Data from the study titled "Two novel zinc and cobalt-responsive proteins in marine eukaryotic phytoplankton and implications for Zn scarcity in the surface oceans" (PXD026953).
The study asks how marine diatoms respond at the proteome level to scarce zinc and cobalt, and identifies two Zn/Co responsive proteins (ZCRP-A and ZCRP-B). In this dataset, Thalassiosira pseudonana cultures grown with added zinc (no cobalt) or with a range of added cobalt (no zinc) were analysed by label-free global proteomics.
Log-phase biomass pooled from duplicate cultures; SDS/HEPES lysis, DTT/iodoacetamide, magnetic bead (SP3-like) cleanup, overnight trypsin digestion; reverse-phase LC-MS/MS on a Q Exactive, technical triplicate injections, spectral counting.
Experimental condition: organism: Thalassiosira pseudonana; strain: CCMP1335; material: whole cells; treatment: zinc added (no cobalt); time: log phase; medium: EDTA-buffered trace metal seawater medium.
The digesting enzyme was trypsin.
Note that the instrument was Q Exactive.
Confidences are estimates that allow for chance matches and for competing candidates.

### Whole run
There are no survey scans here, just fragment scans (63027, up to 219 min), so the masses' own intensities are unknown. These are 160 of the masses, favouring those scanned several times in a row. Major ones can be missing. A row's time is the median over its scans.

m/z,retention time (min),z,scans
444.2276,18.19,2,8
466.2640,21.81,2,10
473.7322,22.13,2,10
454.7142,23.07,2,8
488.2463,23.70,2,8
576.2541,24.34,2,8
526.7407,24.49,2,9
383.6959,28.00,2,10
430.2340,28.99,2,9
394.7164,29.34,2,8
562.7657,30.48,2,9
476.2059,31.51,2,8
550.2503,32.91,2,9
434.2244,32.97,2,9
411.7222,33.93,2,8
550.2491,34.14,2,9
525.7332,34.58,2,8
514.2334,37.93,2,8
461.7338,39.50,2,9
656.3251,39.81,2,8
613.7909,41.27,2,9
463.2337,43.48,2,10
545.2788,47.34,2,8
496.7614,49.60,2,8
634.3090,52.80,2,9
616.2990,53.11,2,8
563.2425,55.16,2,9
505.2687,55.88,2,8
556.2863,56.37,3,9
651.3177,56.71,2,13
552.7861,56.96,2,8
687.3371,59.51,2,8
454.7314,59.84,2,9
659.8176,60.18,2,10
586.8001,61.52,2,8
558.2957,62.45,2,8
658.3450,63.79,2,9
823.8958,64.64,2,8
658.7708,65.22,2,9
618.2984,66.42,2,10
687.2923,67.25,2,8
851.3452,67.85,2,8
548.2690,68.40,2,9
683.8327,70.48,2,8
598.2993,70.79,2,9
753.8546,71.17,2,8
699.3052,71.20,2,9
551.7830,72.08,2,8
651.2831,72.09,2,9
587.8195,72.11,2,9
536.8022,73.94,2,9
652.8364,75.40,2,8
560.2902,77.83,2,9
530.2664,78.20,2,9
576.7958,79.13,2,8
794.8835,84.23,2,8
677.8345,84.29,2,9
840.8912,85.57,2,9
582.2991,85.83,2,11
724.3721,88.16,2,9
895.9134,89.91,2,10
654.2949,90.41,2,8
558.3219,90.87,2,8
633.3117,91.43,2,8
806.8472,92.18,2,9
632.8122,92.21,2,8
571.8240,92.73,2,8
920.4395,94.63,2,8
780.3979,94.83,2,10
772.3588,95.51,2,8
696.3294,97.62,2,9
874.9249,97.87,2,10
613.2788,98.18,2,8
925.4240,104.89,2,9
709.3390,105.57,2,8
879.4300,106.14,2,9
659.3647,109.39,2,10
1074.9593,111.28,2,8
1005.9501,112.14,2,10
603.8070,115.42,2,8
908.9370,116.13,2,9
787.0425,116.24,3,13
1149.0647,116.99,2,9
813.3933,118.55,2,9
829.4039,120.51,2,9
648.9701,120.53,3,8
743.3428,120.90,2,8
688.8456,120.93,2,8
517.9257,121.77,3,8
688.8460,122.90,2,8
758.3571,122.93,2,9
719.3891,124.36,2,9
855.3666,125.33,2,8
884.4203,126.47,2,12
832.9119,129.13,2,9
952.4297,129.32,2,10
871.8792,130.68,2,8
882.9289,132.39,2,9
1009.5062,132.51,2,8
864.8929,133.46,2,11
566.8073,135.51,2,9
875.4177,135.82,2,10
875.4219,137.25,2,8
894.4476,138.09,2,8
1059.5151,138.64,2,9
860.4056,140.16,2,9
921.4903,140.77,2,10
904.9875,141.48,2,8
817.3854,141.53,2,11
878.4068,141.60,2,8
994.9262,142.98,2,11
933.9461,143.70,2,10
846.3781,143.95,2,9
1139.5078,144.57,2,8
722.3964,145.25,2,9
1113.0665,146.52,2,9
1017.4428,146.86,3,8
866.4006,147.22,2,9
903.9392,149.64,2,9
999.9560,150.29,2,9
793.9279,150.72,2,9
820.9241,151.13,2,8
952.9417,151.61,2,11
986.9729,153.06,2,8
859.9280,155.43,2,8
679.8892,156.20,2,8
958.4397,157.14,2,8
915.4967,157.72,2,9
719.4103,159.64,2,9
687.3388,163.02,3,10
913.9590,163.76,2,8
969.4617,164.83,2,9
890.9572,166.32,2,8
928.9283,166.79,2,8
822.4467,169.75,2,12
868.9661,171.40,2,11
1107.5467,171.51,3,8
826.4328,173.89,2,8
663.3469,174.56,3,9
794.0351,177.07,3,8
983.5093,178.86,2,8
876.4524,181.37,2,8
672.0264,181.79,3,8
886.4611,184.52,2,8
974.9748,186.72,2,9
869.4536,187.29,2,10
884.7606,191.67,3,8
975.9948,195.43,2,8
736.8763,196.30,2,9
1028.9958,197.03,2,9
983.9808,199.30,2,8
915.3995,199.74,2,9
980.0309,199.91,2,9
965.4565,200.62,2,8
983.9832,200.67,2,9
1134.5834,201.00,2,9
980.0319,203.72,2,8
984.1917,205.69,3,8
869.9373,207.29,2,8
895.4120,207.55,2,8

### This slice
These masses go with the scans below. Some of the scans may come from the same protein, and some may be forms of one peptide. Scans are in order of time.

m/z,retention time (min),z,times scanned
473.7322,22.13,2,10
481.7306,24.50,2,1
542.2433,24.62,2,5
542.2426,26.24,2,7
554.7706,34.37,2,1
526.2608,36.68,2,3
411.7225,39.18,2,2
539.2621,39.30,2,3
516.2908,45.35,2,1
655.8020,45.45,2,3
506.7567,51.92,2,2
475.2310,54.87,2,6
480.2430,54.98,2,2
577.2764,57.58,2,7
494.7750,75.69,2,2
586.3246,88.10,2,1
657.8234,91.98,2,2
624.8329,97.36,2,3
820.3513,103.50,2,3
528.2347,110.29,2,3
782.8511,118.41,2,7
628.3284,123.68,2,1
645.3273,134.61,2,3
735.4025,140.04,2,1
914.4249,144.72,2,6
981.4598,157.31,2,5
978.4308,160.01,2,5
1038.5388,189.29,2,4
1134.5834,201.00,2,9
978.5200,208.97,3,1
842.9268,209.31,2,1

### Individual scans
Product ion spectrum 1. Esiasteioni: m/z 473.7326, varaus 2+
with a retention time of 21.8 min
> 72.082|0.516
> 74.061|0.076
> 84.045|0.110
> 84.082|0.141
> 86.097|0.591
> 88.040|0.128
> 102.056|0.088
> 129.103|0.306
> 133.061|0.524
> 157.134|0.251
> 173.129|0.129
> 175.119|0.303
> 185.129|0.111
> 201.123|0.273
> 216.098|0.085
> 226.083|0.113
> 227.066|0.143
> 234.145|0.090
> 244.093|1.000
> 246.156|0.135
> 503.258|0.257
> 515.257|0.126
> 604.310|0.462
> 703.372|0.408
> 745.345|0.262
Fragment annotation: 175.119 -> y1; 246.156 -> y2; 503.258 -> y5; 604.310 -> y6; 703.372 -> y7; 244.093 -> b2; 226.083 -> b2-H2O; 227.066 -> b2-NH3; 88.040 -> a1; 216.098 -> a2; 173.129 -> int. VT-CO; 201.123 -> int. VT; 72.082 -> V immonium; 74.061 -> T immonium; 84.045 -> E-H2O immonium; 102.056 -> E immonium
What it could be:
1) DQVTGAEAR (high)
Protein: Heat shock protein, HSP70, hsc70 (HSP70_3, B8C1V0, Thalassiosira pseudonana)

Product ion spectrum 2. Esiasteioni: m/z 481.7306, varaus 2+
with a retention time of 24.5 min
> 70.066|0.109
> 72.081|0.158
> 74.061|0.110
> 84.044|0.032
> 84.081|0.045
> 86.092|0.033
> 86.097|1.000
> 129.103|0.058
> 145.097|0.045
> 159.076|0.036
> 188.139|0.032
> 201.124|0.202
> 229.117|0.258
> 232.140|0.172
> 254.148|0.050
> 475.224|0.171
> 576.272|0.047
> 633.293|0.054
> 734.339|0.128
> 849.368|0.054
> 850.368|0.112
Fragment annotation: 232.140 -> y2; 475.224 -> y5; 576.272 -> y6; 633.293 -> y7; 734.339 -> y8; 849.368 -> y9; 229.117 -> b2; 201.124 -> a2; 159.076 -> int. TG; 74.061 -> T immonium; 86.097 -> L/I immonium
What it could be:
1) IDTGTGADGR (very high)
Protein: Casein kinase I (THAPSDRAFT_22118, B8C149, Thalassiosira pseudonana)

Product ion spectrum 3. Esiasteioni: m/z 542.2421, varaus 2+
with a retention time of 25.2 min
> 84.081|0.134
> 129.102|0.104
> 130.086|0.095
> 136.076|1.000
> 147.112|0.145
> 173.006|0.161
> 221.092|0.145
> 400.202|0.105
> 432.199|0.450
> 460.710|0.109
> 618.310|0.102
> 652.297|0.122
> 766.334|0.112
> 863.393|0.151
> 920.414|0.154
Fragment annotation: 147.112 -> y1; 652.297 -> y5; 766.334 -> y6; 863.393 -> y7; 432.199 -> y7++; 920.414 -> y8; 460.710 -> y8++; 221.092 -> b2; 129.102 -> y1-H2O; 130.086 -> y1-NH3; 400.202 -> y7-CH4SO++; 84.081 -> K-NH3 immonium; 136.076 -> Y immonium
What it could be:
1) YGPNQM[Oxidation]TEK (very high)
Protein: P-type sodium-transporting ATPase4 (THAPSDRAFT_34487, B8C1L0, Thalassiosira pseudonana)

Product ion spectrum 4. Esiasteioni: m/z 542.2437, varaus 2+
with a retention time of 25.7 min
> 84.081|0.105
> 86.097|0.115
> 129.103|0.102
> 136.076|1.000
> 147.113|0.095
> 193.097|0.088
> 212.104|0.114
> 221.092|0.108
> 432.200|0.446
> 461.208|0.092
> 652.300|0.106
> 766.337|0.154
Same precursor as scan 3. Shared peaks include that scan's b2, y1, y5, y6 and y7++.
Fragment annotation: 147.113 -> y1; 652.300 -> y5; 766.337 -> y6; 432.200 -> y7++; 221.092 -> b2; 129.103 -> y1-H2O; 193.097 -> a2; 212.104 -> int. PN; 84.081 -> K-NH3 immonium; 136.076 -> Y immonium
What it could be:
1) YGPNQM[Oxidation]TEK (very high)
Protein: P-type sodium-transporting ATPase4 (THAPSDRAFT_34487, B8C1L0, Thalassiosira pseudonana)

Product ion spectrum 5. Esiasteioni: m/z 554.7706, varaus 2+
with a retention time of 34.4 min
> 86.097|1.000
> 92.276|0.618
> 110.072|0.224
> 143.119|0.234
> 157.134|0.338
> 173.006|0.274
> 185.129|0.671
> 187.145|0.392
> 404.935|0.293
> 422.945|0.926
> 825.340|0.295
Fragment annotation: 825.340 -> y7; 185.129 -> b2; 157.134 -> a2; 86.097 -> L/I immonium
What it could be:
1) LAVC[Carbamidomethyl]STSNEK (low)
Protein: Possibly a phosphatase from the CbbY protein family (THAPS_23357, B5YPA5, Thalassiosira pseudonana), if the peptide is right

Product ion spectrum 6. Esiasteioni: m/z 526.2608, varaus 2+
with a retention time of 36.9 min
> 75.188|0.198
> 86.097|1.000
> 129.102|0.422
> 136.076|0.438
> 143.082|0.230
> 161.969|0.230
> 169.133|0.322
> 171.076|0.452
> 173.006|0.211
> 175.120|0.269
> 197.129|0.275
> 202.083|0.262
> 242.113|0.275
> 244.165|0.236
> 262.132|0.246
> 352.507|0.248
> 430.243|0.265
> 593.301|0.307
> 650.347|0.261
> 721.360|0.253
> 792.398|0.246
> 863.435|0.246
Fragment annotation: 175.120 -> y1; 430.243 -> y4; 593.301 -> y5; 721.360 -> y6; 792.398 -> y7; 863.435 -> y8; 171.076 -> b2-H2O; 242.113 -> b3-H2O; 136.076 -> Y immonium
What it could be:
1) STAAQYASPR (very high)
Protein: Uncharacterized protein (THAPSDRAFT_9943, B8CCQ6, Thalassiosira pseudonana)

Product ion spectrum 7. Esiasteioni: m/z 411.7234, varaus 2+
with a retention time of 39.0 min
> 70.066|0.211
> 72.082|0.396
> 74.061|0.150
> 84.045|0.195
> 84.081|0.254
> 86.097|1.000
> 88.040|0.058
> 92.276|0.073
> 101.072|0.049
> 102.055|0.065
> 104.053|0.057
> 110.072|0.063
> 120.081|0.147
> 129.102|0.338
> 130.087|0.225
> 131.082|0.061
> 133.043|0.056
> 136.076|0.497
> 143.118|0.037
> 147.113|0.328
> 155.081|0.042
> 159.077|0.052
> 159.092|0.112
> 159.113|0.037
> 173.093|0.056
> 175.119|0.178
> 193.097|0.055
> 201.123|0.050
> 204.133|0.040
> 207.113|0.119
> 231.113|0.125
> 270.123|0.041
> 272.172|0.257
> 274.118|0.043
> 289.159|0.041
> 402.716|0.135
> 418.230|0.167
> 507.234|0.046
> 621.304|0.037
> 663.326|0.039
Fragment annotation: -
What it could be: no peptide assigned

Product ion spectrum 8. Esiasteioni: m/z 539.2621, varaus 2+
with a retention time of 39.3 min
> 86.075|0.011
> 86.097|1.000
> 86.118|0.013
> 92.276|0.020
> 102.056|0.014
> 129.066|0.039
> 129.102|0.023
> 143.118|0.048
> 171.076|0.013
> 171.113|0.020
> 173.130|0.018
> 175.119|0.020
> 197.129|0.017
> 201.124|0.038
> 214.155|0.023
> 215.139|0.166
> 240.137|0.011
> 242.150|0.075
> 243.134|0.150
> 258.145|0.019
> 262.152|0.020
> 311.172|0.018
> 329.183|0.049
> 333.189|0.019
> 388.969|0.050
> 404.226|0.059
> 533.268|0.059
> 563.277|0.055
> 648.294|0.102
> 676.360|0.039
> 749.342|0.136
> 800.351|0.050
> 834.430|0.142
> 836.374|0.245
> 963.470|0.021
Fragment annotation: 175.119 -> y1; 262.152 -> y2; 333.189 -> y3; 404.226 -> y4; 533.268 -> y5; 648.294 -> y6; 749.342 -> y7; 836.374 -> y8; 129.066 -> b2; 242.150 -> b3; 329.183 -> b4; 311.172 -> b4-H2O; 214.155 -> a3; 143.118 -> int. GL-CO; 171.113 -> int. GL; 173.130 -> int. LS-CO; 201.124 -> int. LS; 240.137 -> int. GLS-H2O; 258.145 -> int. GLS; 86.097 -> L/I immonium; 102.056 -> E immonium
What it could be:
1) AGLSTDEAASR (very high)
Protein: P-type sodium-transporting ATPase4 (THAPSDRAFT_34487, B8C1L0, Thalassiosira pseudonana)

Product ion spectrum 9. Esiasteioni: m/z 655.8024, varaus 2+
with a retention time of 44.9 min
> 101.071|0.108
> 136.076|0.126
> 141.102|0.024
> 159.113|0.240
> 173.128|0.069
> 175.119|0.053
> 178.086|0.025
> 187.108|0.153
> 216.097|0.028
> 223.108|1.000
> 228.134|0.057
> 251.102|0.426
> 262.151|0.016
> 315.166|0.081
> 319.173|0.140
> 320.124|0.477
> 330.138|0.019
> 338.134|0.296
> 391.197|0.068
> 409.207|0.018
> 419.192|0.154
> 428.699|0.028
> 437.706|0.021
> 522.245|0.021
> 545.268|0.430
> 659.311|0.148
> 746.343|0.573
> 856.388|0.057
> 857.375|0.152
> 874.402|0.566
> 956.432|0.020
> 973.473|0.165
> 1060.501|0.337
Fragment annotation: 175.119 -> y1; 262.151 -> y2; 319.173 -> y3; 545.268 -> y5; 659.311 -> y6; 746.343 -> y7; 874.402 -> y8; 437.706 -> y8++; 973.473 -> y9; 1060.501 -> y10; 251.102 -> b2; 338.134 -> b3; 856.388 -> y8-H2O; 857.375 -> y8-NH3; 428.699 -> y8-H2O++; 522.245 -> y10-NH3++; 320.124 -> b3-H2O; 419.192 -> b4-H2O; 223.108 -> a2; 159.113 -> int. SV-CO; 187.108 -> int. SV; 216.097 -> int. QS; 228.134 -> int. VQ; 315.166 -> int. SVQ; 101.071 -> Q immonium; 136.076 -> Y immonium
What it could be:
1) SYSVQSNPEGSR (very high)
Protein: Multifunctional fusion protein (rbcS, A0A8F0WFD7, Thalassiosira pseudonana)

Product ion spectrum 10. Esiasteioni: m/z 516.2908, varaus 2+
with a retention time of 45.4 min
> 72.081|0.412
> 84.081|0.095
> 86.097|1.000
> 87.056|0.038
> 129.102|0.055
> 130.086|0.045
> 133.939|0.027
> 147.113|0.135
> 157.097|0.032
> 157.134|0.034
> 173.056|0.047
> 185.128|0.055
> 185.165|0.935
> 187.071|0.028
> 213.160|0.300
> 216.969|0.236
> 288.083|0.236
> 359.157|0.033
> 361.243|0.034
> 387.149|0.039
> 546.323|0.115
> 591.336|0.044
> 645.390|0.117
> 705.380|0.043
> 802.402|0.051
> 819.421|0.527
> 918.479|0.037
Fragment annotation: 147.113 -> y1; 361.243 -> y3; 591.336 -> y5; 705.380 -> y6; 819.421 -> y7; 918.479 -> y8; 213.160 -> b2; 129.102 -> y1-H2O; 130.086 -> y1-NH3; 802.402 -> y7-NH3; 185.165 -> a2; 72.081 -> V immonium; 84.081 -> K-NH3 immonium; 86.097 -> L/I immonium; 87.056 -> N immonium
What it could be:
1) LVNNTETIK (very high)
Protein: P-type sodium-transporting ATPase4 (THAPSDRAFT_34487, B8C1L0, Thalassiosira pseudonana)

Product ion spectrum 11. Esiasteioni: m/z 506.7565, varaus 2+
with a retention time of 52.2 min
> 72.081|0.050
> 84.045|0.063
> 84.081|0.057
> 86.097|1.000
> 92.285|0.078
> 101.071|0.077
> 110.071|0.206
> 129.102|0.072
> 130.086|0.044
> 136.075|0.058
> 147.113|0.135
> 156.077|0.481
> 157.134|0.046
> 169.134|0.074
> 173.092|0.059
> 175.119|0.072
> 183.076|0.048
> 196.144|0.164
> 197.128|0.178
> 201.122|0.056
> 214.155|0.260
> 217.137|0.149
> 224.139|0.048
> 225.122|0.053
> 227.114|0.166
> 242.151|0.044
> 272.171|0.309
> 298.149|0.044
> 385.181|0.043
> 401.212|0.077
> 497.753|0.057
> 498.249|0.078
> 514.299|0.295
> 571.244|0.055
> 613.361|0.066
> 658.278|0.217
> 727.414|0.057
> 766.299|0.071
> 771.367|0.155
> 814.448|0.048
Fragment annotation: 156.077 -> y1; 227.114 -> y2; 298.149 -> y3; 385.181 -> y4; 571.244 -> y6; 658.278 -> y7; 771.367 -> y8; 242.151 -> b2; 224.139 -> b2-H2O; 225.122 -> b2-NH3; 101.071 -> a1; 214.155 -> a2; 497.753 -> parent-H2O++; 498.249 -> parent-NH3++; 201.122 -> int. LS; 84.045 -> Q-NH3 immonium; 86.097 -> L/I immonium; 110.071 -> H immonium
What it could be:
1) QILSDASAAH (very high)
Protein: V-type proton ATPase subunit a (THAPSDRAFT_40728, B8C2N9, Thalassiosira pseudonana)

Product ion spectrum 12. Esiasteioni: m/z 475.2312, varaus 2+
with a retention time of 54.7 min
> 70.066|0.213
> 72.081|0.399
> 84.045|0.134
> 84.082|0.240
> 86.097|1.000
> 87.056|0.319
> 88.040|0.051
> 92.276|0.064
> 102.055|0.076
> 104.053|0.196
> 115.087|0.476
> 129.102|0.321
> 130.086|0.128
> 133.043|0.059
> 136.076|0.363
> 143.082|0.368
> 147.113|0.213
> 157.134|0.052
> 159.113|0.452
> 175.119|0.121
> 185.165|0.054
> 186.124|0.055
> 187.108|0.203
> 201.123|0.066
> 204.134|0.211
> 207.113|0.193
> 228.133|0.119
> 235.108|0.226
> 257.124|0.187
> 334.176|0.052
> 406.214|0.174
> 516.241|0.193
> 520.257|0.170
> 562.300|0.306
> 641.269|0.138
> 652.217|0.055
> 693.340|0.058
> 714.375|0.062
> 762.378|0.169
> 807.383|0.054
Fragment annotation: 147.113 -> y1; 204.134 -> y2; 406.214 -> y4; 562.300 -> y6; 693.340 -> y7; 807.383 -> y8; 143.082 -> b2; 257.124 -> b3; 129.102 -> y1-H2O; 130.086 -> y1-NH3; 186.124 -> y2-H2O; 187.108 -> y2-NH3; 115.087 -> a2; 228.133 -> int. GVA; 72.081 -> V immonium; 84.082 -> K-NH3 immonium; 87.056 -> N immonium; 104.053 -> M immonium
What it could be:
1) AANMGVAMGK (very high)
Protein: P-type sodium-transporting ATPase4 (THAPSDRAFT_34487, B8C1L0, Thalassiosira pseudonana)

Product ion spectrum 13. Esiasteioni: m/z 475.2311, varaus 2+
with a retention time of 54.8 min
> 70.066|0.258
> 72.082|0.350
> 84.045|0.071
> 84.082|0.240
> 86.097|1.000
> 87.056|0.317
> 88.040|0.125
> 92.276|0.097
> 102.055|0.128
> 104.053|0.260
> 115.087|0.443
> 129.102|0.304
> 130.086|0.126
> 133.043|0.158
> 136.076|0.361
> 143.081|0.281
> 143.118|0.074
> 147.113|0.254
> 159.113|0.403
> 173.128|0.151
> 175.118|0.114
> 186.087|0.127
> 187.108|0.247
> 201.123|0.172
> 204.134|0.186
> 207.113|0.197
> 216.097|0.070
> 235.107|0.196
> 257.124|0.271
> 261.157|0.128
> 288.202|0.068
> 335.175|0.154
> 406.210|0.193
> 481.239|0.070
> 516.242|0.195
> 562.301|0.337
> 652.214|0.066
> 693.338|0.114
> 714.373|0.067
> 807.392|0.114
The same precursor as scan 12 and at about the same time. Shared peaks include that scan's b2, b3, y1, y2, y4, y6, y7 and y8.
Fragment annotation: 147.113 -> y1; 204.134 -> y2; 335.175 -> y3; 406.210 -> y4; 562.301 -> y6; 693.338 -> y7; 807.392 -> y8; 143.081 -> b2; 257.124 -> b3; 129.102 -> y1-H2O; 130.086 -> y1-NH3; 187.108 -> y2-NH3; 115.087 -> a2; 72.082 -> V immonium; 84.082 -> K-NH3 immonium; 87.056 -> N immonium; 104.053 -> M immonium
What it could be:
1) AANMGVAMGK (very high)
Protein: P-type sodium-transporting ATPase4 (THAPSDRAFT_34487, B8C1L0, Thalassiosira pseudonana)

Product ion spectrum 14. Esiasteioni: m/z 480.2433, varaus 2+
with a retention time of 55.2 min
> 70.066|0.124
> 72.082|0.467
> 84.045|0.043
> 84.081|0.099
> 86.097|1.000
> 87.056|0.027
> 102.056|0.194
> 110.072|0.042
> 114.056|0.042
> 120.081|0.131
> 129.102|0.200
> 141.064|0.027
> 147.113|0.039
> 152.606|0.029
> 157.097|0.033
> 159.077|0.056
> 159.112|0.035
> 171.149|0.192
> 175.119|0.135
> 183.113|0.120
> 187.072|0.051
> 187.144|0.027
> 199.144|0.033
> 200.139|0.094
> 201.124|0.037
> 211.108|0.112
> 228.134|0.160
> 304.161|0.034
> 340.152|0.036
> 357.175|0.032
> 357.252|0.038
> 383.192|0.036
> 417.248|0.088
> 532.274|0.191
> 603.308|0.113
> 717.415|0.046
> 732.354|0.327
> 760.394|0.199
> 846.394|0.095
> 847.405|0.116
Fragment annotation: 175.119 -> y1; 304.161 -> y2; 417.248 -> y3; 532.274 -> y4; 603.308 -> y5; 732.354 -> y6; 846.394 -> y7; 228.134 -> b2; 357.175 -> b3; 211.108 -> b2-NH3; 340.152 -> b3-NH3; 200.139 -> a2; 159.077 -> int. AD-CO; 187.072 -> int. AD; 84.045 -> E-H2O immonium; 86.097 -> L/I immonium; 87.056 -> N immonium; 102.056 -> E immonium
What it could be:
1) LNEADIER (very high)
Protein: AAA+ ATPase domain-containing protein (THAPSDRAFT_270323, B8C163, Thalassiosira pseudonana)

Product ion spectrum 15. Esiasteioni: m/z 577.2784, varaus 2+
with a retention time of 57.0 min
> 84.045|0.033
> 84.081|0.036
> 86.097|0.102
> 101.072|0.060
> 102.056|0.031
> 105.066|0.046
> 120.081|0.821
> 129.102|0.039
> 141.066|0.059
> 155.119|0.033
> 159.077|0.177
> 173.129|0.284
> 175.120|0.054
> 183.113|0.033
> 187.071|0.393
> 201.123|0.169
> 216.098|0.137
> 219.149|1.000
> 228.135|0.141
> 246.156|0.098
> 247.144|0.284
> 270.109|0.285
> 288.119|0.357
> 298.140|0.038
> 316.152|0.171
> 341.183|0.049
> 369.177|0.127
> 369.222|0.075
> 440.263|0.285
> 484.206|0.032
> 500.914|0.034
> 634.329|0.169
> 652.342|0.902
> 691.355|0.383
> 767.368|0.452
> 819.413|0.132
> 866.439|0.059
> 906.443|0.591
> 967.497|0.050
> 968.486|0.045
Fragment annotation: 369.222 -> y3; 440.263 -> y4; 652.342 -> y6; 767.368 -> y7; 866.439 -> y8; 187.071 -> b2; 288.119 -> b3; 634.329 -> y6-H2O; 270.109 -> b3-H2O; 369.177 -> b4-H2O; 484.206 -> b5-H2O; 159.077 -> a2; 173.129 -> int. TV-CO; 183.113 -> int. TV-H2O; 201.123 -> int. TV; 298.140 -> int. TVD-H2O; 316.152 -> int. TVD; 84.045 -> E-H2O immonium; 102.056 -> E immonium
What it could be:
1) GETVDPDAPRP (very high)
Protein: GDP-mannose 4,6-dehydratase (GMD1, B8C1P6, Thalassiosira pseudonana)

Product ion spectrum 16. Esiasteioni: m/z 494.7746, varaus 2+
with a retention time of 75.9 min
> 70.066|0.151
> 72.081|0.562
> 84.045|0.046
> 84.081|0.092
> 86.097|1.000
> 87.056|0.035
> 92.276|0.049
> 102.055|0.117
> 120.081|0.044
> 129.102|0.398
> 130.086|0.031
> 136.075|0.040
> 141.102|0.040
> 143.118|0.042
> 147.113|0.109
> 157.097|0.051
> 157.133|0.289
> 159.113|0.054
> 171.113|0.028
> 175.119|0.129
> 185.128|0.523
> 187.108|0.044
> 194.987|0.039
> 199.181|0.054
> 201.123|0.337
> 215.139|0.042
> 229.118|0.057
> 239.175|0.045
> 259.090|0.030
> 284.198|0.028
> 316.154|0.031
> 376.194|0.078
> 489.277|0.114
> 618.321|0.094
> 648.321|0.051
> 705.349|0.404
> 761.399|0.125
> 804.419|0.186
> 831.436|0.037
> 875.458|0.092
Fragment annotation: 175.119 -> y1; 376.194 -> y4; 489.277 -> y5; 618.321 -> y6; 705.349 -> y7; 804.419 -> y8; 875.458 -> y9; 185.128 -> b2; 284.198 -> b3; 157.133 -> a2; 143.118 -> int. AV-CO; 159.113 -> int. VS-CO; 171.113 -> int. AV; 187.108 -> int. VS; 201.123 -> int. LS; 72.081 -> V immonium; 84.045 -> E-H2O immonium; 86.097 -> L/I immonium; 102.055 -> E immonium
What it could be:
1) LAVSELSGGR (very high)
Protein: V-type proton ATPase subunit a (THAPSDRAFT_40728, B8C2N9, Thalassiosira pseudonana)

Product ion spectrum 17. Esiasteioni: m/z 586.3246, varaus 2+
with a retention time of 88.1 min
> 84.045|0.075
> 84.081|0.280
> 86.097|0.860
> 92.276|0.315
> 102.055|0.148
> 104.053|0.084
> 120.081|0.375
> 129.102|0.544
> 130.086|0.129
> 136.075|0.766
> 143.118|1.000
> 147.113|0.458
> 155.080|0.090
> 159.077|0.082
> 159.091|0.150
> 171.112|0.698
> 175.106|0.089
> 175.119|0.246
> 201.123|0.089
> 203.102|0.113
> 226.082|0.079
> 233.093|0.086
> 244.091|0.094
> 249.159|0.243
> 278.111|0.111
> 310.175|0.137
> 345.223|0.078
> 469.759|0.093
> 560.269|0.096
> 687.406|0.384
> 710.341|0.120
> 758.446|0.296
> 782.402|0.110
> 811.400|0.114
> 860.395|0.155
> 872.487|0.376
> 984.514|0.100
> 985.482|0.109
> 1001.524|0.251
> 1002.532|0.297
Fragment annotation: 175.119 -> y1; 345.223 -> y3; 687.406 -> y7; 758.446 -> y8; 872.487 -> y9; 1001.524 -> y10; 171.112 -> b2; 984.514 -> y10-NH3; 143.118 -> a2; 159.077 -> int. GT; 226.082 -> int. EN-H2O; 244.091 -> int. EN; 84.045 -> E-H2O immonium; 86.097 -> L/I immonium; 102.055 -> E immonium; 1002.532 -> y10 M+1
What it could be:
1) AVENAGTALGLR (very high)
Protein: Proteasome subunit alpha type (PSA3, B8BSH2, Thalassiosira pseudonana)

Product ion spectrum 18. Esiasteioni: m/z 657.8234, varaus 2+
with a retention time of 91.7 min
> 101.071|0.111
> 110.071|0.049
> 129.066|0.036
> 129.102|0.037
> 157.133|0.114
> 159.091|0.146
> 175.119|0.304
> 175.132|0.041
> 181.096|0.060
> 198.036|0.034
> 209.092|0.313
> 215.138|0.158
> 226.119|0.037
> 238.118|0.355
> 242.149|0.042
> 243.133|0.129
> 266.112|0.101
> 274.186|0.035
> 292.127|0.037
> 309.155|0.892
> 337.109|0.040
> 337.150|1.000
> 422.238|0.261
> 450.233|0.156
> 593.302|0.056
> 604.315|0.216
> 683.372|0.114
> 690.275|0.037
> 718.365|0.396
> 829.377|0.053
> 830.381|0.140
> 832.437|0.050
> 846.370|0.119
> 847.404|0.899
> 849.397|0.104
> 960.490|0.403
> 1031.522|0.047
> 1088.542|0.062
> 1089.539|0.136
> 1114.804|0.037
Fragment annotation: 175.119 -> y1; 274.186 -> y2; 604.315 -> y5; 718.365 -> y6; 847.404 -> y7; 960.490 -> y8; 1031.522 -> y9; 1088.542 -> y10; 593.302 -> y11++; 830.381 -> y7-NH3; 209.092 -> b2-H2O; 266.112 -> b3-H2O; 337.150 -> b4-H2O; 450.233 -> b5-H2O; 101.071 -> int. GA-CO; 129.066 -> int. GA; 215.138 -> int. IE-CO; 226.119 -> int. PGA; 242.149 -> int. GAI; 243.133 -> int. IE; 159.091 -> W immonium
What it could be:
1) EPGAIENGSWVR (very high)
Protein: Uncharacterized protein (THAPSDRAFT_20965, B8BRQ8, Thalassiosira pseudonana)

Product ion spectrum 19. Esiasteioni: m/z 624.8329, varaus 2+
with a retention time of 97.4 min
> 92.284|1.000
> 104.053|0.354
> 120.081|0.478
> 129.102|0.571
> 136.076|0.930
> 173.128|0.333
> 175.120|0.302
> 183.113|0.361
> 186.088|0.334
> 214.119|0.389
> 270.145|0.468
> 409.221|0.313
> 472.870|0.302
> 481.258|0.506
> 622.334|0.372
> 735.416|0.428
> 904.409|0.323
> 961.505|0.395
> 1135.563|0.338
Fragment annotation: 175.120 -> y1; 409.221 -> y3; 622.334 -> y5; 735.416 -> y6; 961.505 -> y8; 481.258 -> y8++; 1135.563 -> y10; 183.113 -> b2-H2O; 270.145 -> b3-H2O; 173.128 -> a2; 214.119 -> int. NV; 136.076 -> Y immonium
What it could be:
1) ISSPELNVAYR (very high)
Protein: magnesium chelatase (ChlH1, B8BQ15, Thalassiosira pseudonana)

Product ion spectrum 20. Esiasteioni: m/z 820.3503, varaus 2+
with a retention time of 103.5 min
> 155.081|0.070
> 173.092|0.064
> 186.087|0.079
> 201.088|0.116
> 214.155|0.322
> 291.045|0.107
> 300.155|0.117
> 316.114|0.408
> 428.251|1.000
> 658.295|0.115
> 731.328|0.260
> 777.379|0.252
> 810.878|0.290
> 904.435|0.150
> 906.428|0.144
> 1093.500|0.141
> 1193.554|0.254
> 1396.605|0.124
Fragment annotation: 428.251 -> y4; 777.379 -> y7; 906.428 -> y8; 1193.554 -> y10; 201.088 -> b2; 316.114 -> b3; 173.092 -> a2
What it could be:
1) AEDMTWEGEYPPSK (high)
Protein: Uncharacterized protein (THAPSDRAFT_20965, B8BRQ8, Thalassiosira pseudonana)

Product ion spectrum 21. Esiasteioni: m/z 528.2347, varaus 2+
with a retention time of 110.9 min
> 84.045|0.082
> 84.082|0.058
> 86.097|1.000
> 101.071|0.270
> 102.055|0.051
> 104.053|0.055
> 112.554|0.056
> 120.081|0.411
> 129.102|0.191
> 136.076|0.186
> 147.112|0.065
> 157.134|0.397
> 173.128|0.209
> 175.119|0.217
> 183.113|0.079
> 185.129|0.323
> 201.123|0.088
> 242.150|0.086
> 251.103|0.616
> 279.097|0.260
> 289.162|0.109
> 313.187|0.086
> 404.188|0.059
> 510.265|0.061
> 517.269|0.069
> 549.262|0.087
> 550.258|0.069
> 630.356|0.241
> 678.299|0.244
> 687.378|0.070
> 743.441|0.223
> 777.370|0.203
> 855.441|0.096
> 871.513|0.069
Fragment annotation: 175.119 -> y1; 549.262 -> y4; 678.299 -> y5; 777.370 -> y6; 279.097 -> b2; 251.103 -> a2; 84.045 -> E-H2O immonium; 102.055 -> E immonium; 104.053 -> M immonium; 136.076 -> Y immonium
What it could be:
1) DYVEGMWR (moderate)
Protein: GDP-mannose 4,6-dehydratase (GMD1, B8C1P6, Thalassiosira pseudonana), if the peptide is right
Probable second peptide in the scan: ALQIILDNR (2+), giving 185.129 -> b2; 289.162 -> y2; 313.187 -> b3; 404.188 -> y3; 517.269 -> y4; 630.356 -> y5; 743.441 -> y6

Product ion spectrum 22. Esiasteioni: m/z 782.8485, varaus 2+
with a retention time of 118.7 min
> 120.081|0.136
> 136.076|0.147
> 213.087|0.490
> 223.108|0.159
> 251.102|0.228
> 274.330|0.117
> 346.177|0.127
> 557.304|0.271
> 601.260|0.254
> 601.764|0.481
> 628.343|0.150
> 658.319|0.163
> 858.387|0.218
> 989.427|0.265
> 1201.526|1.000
Fragment annotation: 557.304 -> y5; 628.343 -> y6; 858.387 -> y8; 989.427 -> y9; 1201.526 -> y11; 601.260 -> y11++; 251.102 -> b2; 346.177 -> b3-H2O; 223.108 -> a2; 213.087 -> int. PD; 136.076 -> Y immonium
What it could be:
1) YSLPDMDDAPAVDR (high)
Protein: V-type proton ATPase subunit a (THAPSDRAFT_40728, B8C2N9, Thalassiosira pseudonana)

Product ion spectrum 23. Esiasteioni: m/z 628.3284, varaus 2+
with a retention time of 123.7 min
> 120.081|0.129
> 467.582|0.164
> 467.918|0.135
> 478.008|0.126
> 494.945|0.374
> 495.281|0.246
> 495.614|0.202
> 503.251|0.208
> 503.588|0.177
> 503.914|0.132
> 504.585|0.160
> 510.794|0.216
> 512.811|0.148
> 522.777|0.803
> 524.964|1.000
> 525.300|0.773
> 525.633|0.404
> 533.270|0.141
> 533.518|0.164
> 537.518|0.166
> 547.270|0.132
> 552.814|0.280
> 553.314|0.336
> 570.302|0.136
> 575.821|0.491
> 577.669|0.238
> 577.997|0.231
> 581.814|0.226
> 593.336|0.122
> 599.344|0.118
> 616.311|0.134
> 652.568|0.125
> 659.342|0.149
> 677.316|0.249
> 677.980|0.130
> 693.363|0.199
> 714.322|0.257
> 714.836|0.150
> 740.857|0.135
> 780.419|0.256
Fragment annotation: -
What it could be: none found

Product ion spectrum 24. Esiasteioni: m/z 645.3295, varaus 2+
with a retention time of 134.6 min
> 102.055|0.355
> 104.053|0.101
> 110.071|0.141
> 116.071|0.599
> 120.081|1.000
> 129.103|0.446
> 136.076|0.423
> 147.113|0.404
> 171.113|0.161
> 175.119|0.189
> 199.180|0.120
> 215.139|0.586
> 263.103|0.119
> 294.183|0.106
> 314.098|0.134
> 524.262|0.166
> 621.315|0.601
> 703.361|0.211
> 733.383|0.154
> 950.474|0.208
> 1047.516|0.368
Fragment annotation: -
What it could be: no peptide assigned

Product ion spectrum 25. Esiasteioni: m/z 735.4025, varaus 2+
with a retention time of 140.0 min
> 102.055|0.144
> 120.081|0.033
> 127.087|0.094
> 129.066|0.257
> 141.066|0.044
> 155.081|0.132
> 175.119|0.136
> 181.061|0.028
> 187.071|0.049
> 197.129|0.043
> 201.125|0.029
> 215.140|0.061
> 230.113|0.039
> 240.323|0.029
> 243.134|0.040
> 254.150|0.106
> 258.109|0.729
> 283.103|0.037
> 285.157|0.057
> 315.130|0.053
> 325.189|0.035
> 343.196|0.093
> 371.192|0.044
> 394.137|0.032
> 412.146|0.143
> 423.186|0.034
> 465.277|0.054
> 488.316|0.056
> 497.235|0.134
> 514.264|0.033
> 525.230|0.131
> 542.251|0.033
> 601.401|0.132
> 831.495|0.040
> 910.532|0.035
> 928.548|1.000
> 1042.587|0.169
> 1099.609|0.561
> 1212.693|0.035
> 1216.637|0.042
Fragment annotation: 175.119 -> y1; 488.316 -> y4; 601.401 -> y5; 831.495 -> y7; 928.548 -> y8; 1042.587 -> y9; 1099.609 -> y10; 1212.693 -> y11; 129.066 -> b2; 258.109 -> b3; 371.192 -> b4; 542.251 -> b6; 910.532 -> y8-H2O; 525.230 -> b6-NH3; 230.113 -> a3; 343.196 -> a4; 514.264 -> a6; 187.071 -> int. GE; 201.125 -> int. LS; 215.140 -> int. EI-CO; 243.134 -> int. EI; 285.157 -> int. IGN; 102.055 -> E immonium
What it could be:
1) AGEIGNPTELSILR (very high)
Protein: P-type sodium-transporting ATPase4 (THAPSDRAFT_34487, B8C1L0, Thalassiosira pseudonana)

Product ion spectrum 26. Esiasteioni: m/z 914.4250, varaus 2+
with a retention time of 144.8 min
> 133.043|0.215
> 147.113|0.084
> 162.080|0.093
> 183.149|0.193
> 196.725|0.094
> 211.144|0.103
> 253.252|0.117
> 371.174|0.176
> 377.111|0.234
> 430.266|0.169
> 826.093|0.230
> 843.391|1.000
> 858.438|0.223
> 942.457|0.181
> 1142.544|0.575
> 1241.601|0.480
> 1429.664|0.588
Fragment annotation: 147.113 -> y1; 843.391 -> y7; 942.457 -> y8; 1142.544 -> y10; 1241.601 -> y11; 377.111 -> b3; 183.149 -> int. PI-CO; 211.144 -> int. PI; 371.174 -> int. C[Carbamidomethyl]PI; 133.043 -> C(cam) immonium
What it could be:
1) TDC[Carbamidomethyl]PIVAEVPFSSDYK (high)
Protein: P-type sodium-transporting ATPase4 (THAPSDRAFT_34487, B8C1L0, Thalassiosira pseudonana)

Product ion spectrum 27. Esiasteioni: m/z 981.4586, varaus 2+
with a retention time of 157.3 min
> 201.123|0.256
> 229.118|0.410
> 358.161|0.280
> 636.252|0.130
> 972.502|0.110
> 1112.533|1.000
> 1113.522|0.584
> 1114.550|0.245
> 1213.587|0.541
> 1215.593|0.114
Fragment annotation: 1112.533 -> y9; 1213.587 -> y10; 229.118 -> b2; 358.161 -> b3; 636.252 -> b5; 201.123 -> a2
What it could be:
1) DLEYDITPEAYTTFQR (high)
Protein: AAA+ ATPase domain-containing protein (THAPSDRAFT_270323, B8C163, Thalassiosira pseudonana)

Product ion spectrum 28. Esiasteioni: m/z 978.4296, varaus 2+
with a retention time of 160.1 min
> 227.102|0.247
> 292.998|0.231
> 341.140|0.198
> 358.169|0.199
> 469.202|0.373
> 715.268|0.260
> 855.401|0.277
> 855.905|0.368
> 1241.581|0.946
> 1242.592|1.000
Fragment annotation: 1241.581 -> y11; 855.401 -> y15++; 715.268 -> b6; 469.202 -> int. PENQ; 855.905 -> y15++ M+1; 1242.592 -> y11 M+1
What it could be:
1) DMPENQPAGTVDEFMFK (low)
Protein: AAA+ ATPase domain-containing protein (THAPSDRAFT_270323, B8C163, Thalassiosira pseudonana), if the peptide is right

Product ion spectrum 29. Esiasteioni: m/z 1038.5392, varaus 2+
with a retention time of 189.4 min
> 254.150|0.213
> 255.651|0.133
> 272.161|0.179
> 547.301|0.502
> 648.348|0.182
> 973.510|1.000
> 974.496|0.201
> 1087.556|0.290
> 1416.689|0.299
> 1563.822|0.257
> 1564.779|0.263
Fragment annotation: 547.301 -> y4; 648.348 -> y5; 973.510 -> y8; 1087.556 -> y9; 272.161 -> b3; 254.150 -> b3-H2O
What it could be:
1) LSAIQFTDLNPDLTPFQR (high)
Protein: V-type proton ATPase subunit a (THAPSDRAFT_40728, B8C2N9, Thalassiosira pseudonana)

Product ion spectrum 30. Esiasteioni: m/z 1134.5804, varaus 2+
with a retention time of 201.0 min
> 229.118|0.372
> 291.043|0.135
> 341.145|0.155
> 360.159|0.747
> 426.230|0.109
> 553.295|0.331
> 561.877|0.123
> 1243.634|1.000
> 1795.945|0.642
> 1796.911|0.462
Fragment annotation: 1243.634 -> y12; 1795.945 -> y18; 229.118 -> b2; 360.159 -> b3; 341.145 -> int. PAGD; 553.295 -> int. PAGDIV
What it could be:
1) EVMIPAGDIVPGDVC[Carbamidomethyl]LLGLGDK (low)
Protein: P-type sodium-transporting ATPase4 (THAPSDRAFT_34487, B8C1L0, Thalassiosira pseudonana), if the peptide is right

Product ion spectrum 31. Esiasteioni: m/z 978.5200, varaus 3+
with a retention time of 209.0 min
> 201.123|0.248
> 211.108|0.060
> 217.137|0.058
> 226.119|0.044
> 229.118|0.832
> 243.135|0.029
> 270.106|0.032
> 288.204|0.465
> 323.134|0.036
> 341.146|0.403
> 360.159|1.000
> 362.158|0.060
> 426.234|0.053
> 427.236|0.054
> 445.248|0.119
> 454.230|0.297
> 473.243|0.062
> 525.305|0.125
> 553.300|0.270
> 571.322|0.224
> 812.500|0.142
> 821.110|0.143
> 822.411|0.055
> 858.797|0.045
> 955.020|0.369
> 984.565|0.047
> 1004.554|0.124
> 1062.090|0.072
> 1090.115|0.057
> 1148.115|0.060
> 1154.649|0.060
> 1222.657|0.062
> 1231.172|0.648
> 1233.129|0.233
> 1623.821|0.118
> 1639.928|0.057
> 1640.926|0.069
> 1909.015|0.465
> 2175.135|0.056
Fragment annotation: 288.204 -> y2; 571.322 -> y5; 812.500 -> y7; 984.565 -> y9; 1154.649 -> y11; 1639.928 -> y15; 1909.015 -> y18; 955.020 -> y18++; 1004.554 -> y19++; 1231.172 -> y24++; 229.118 -> b2; 360.159 -> b3; 473.243 -> b4; 553.300 -> y5-H2O; 1222.657 -> y24-NH3++; 211.108 -> b2-H2O; 201.123 -> a2; 445.248 -> a4; 226.119 -> int. PAG; 341.146 -> int. PAGD; 454.230 -> int. PAGDI; 1640.926 -> y15 M+1
What it could be:
1) EVMIPAGDIVPGDVC[Carbamidomethyl]LLGLGDKIPADLR (high)
Protein: P-type sodium-transporting ATPase4 (THAPSDRAFT_34487, B8C1L0, Thalassiosira pseudonana)

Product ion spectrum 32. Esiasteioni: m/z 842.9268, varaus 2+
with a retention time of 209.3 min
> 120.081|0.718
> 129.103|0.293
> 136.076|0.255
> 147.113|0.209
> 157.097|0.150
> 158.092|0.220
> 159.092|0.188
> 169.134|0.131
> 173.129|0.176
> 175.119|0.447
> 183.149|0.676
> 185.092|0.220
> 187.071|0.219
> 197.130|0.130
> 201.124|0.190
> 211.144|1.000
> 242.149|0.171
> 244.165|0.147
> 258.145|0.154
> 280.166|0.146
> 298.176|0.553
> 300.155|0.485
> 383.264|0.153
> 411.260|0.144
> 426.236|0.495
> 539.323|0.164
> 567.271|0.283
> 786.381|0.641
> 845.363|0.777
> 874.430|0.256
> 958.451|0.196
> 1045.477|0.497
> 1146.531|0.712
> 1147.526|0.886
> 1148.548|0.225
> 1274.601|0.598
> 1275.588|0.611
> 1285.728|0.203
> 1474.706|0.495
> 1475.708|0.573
Fragment annotation: 175.119 -> y1; 567.271 -> y5; 845.363 -> y7; 958.451 -> y8; 1045.477 -> y9; 1146.531 -> y10; 1274.601 -> y11; 1474.706 -> y13; 786.381 -> y14++; 211.144 -> b2; 298.176 -> b3; 411.260 -> b4; 539.323 -> b5; 158.092 -> y1-NH3; 280.166 -> b3-H2O; 183.149 -> a2; 383.264 -> a4; 157.097 -> int. PS-CO; 173.129 -> int. SL-CO; 185.092 -> int. PS; 201.124 -> int. SL; 242.149 -> int. LQ; 426.236 -> int. PSLQ; 120.081 -> F immonium; 136.076 -> Y immonium; 1147.526 -> y10 M+1; 1475.708 -> y13 M+1
What it could be:
1) IPSLQTSLYDMFGGR (high)
Protein: Heat shock protein, HSP70, hsc70 (HSP70_3, B8C1V0, Thalassiosira pseudonana)

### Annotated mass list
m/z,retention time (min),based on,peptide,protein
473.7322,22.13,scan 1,DQVTGAEAR,"Heat shock protein, HSP70, hsc70 (B8C1V0)"
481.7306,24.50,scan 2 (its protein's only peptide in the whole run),IDTGTGADGR,Casein kinase I (B8C149) (rests on one peptide)
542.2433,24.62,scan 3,YGPNQM[Oxidation]TEK,P-type sodium-transporting ATPase4 (B8C1L0)
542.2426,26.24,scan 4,YGPNQM[Oxidation]TEK,P-type sodium-transporting ATPase4 (B8C1L0)
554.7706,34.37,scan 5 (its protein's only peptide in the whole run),LAVC[Carbamidomethyl]STSNEK (uncertain),"Possibly a phosphatase from the CbbY protein family (B5YPA5), if the peptide is right (rests on one peptide)"
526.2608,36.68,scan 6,STAAQYASPR,Uncharacterized protein (B8CCQ6)
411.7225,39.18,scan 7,unlabelled,-
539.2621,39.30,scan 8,AGLSTDEAASR,P-type sodium-transporting ATPase4 (B8C1L0)
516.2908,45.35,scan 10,LVNNTETIK,P-type sodium-transporting ATPase4 (B8C1L0)
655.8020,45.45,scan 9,SYSVQSNPEGSR,rbcS
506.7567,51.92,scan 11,QILSDASAAH,V-type proton ATPase subunit a (B8C2N9)
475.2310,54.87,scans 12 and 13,AANMGVAMGK,P-type sodium-transporting ATPase4 (B8C1L0)
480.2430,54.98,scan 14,LNEADIER,AAA+ ATPase domain-containing protein (B8C163)
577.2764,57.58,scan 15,GETVDPDAPRP,GMD1
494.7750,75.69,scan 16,LAVSELSGGR,V-type proton ATPase subunit a (B8C2N9)
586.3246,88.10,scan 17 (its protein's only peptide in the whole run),AVENAGTALGLR,PSA3 (rests on one peptide)
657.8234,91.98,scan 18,EPGAIENGSWVR,Uncharacterized protein (B8BRQ8)
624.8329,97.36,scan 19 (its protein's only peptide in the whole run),ISSPELNVAYR,ChlH1 (rests on one peptide)
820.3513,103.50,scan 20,AEDMTWEGEYPPSK,Uncharacterized protein (B8BRQ8)
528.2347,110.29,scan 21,DYVEGMWR (uncertain),"GMD1, if the peptide is right"
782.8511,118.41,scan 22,YSLPDMDDAPAVDR,V-type proton ATPase subunit a (B8C2N9)
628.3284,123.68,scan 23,unlabelled,-
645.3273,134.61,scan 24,unlabelled,-
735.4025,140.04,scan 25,AGEIGNPTELSILR,P-type sodium-transporting ATPase4 (B8C1L0)
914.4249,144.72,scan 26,TDC[Carbamidomethyl]PIVAEVPFSSDYK,P-type sodium-transporting ATPase4 (B8C1L0)
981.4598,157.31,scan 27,DLEYDITPEAYTTFQR,AAA+ ATPase domain-containing protein (B8C163)
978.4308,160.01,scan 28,DMPENQPAGTVDEFMFK (uncertain),"AAA+ ATPase domain-containing protein (B8C163), if the peptide is right"
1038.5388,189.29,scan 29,LSAIQFTDLNPDLTPFQR,V-type proton ATPase subunit a (B8C2N9)
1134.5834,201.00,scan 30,EVMIPAGDIVPGDVC[Carbamidomethyl]LLGLGDK (uncertain),"P-type sodium-transporting ATPase4 (B8C1L0), if the peptide is right"
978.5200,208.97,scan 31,EVMIPAGDIVPGDVC[Carbamidomethyl]LLGLGDKIPADLR,P-type sodium-transporting ATPase4 (B8C1L0)
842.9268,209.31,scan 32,IPSLQTSLYDMFGGR,"Heat shock protein, HSP70, hsc70 (B8C1V0)"

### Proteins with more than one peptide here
- Scans 1 and 32: 2 peptides of Heat shock protein, HSP70, hsc70 (HSP70_3, B8C1V0, Thalassiosira pseudonana). These scans cover residues 357-371 and 516-524 of its 624 residues.
- Scans 3, 4, 8, 10, 12, 13, 25, 26 and 31: 7 peptides of P-type sodium-transporting ATPase4 (THAPSDRAFT_34487, B8C1L0, Thalassiosira pseudonana). These scans cover residues 28-38, 42-50, 142-169, 242-250, 423-436, 450-465 and 684-693 of its 941 residues. Scan 30 may belong here too.
- Scans 11, 16, 22 and 29: 4 peptides of V-type proton ATPase subunit a (THAPSDRAFT_40728, B8C2N9, Thalassiosira pseudonana). These scans cover residues 32-49, 148-157, 260-273 and 804-813 of its 813 residues.
- Scans 14 and 27: 2 peptides of AAA+ ATPase domain-containing protein (THAPSDRAFT_270323, B8C163, Thalassiosira pseudonana). These scans cover residues 66-73 and 319-334 of its 411 residues. Scan 28 may belong here too.
- Scans 18 and 20: 2 peptides of Uncharacterized protein (THAPSDRAFT_20965, B8BRQ8, Thalassiosira pseudonana). These scans cover residues 49-62 and 100-111 of its 139 residues.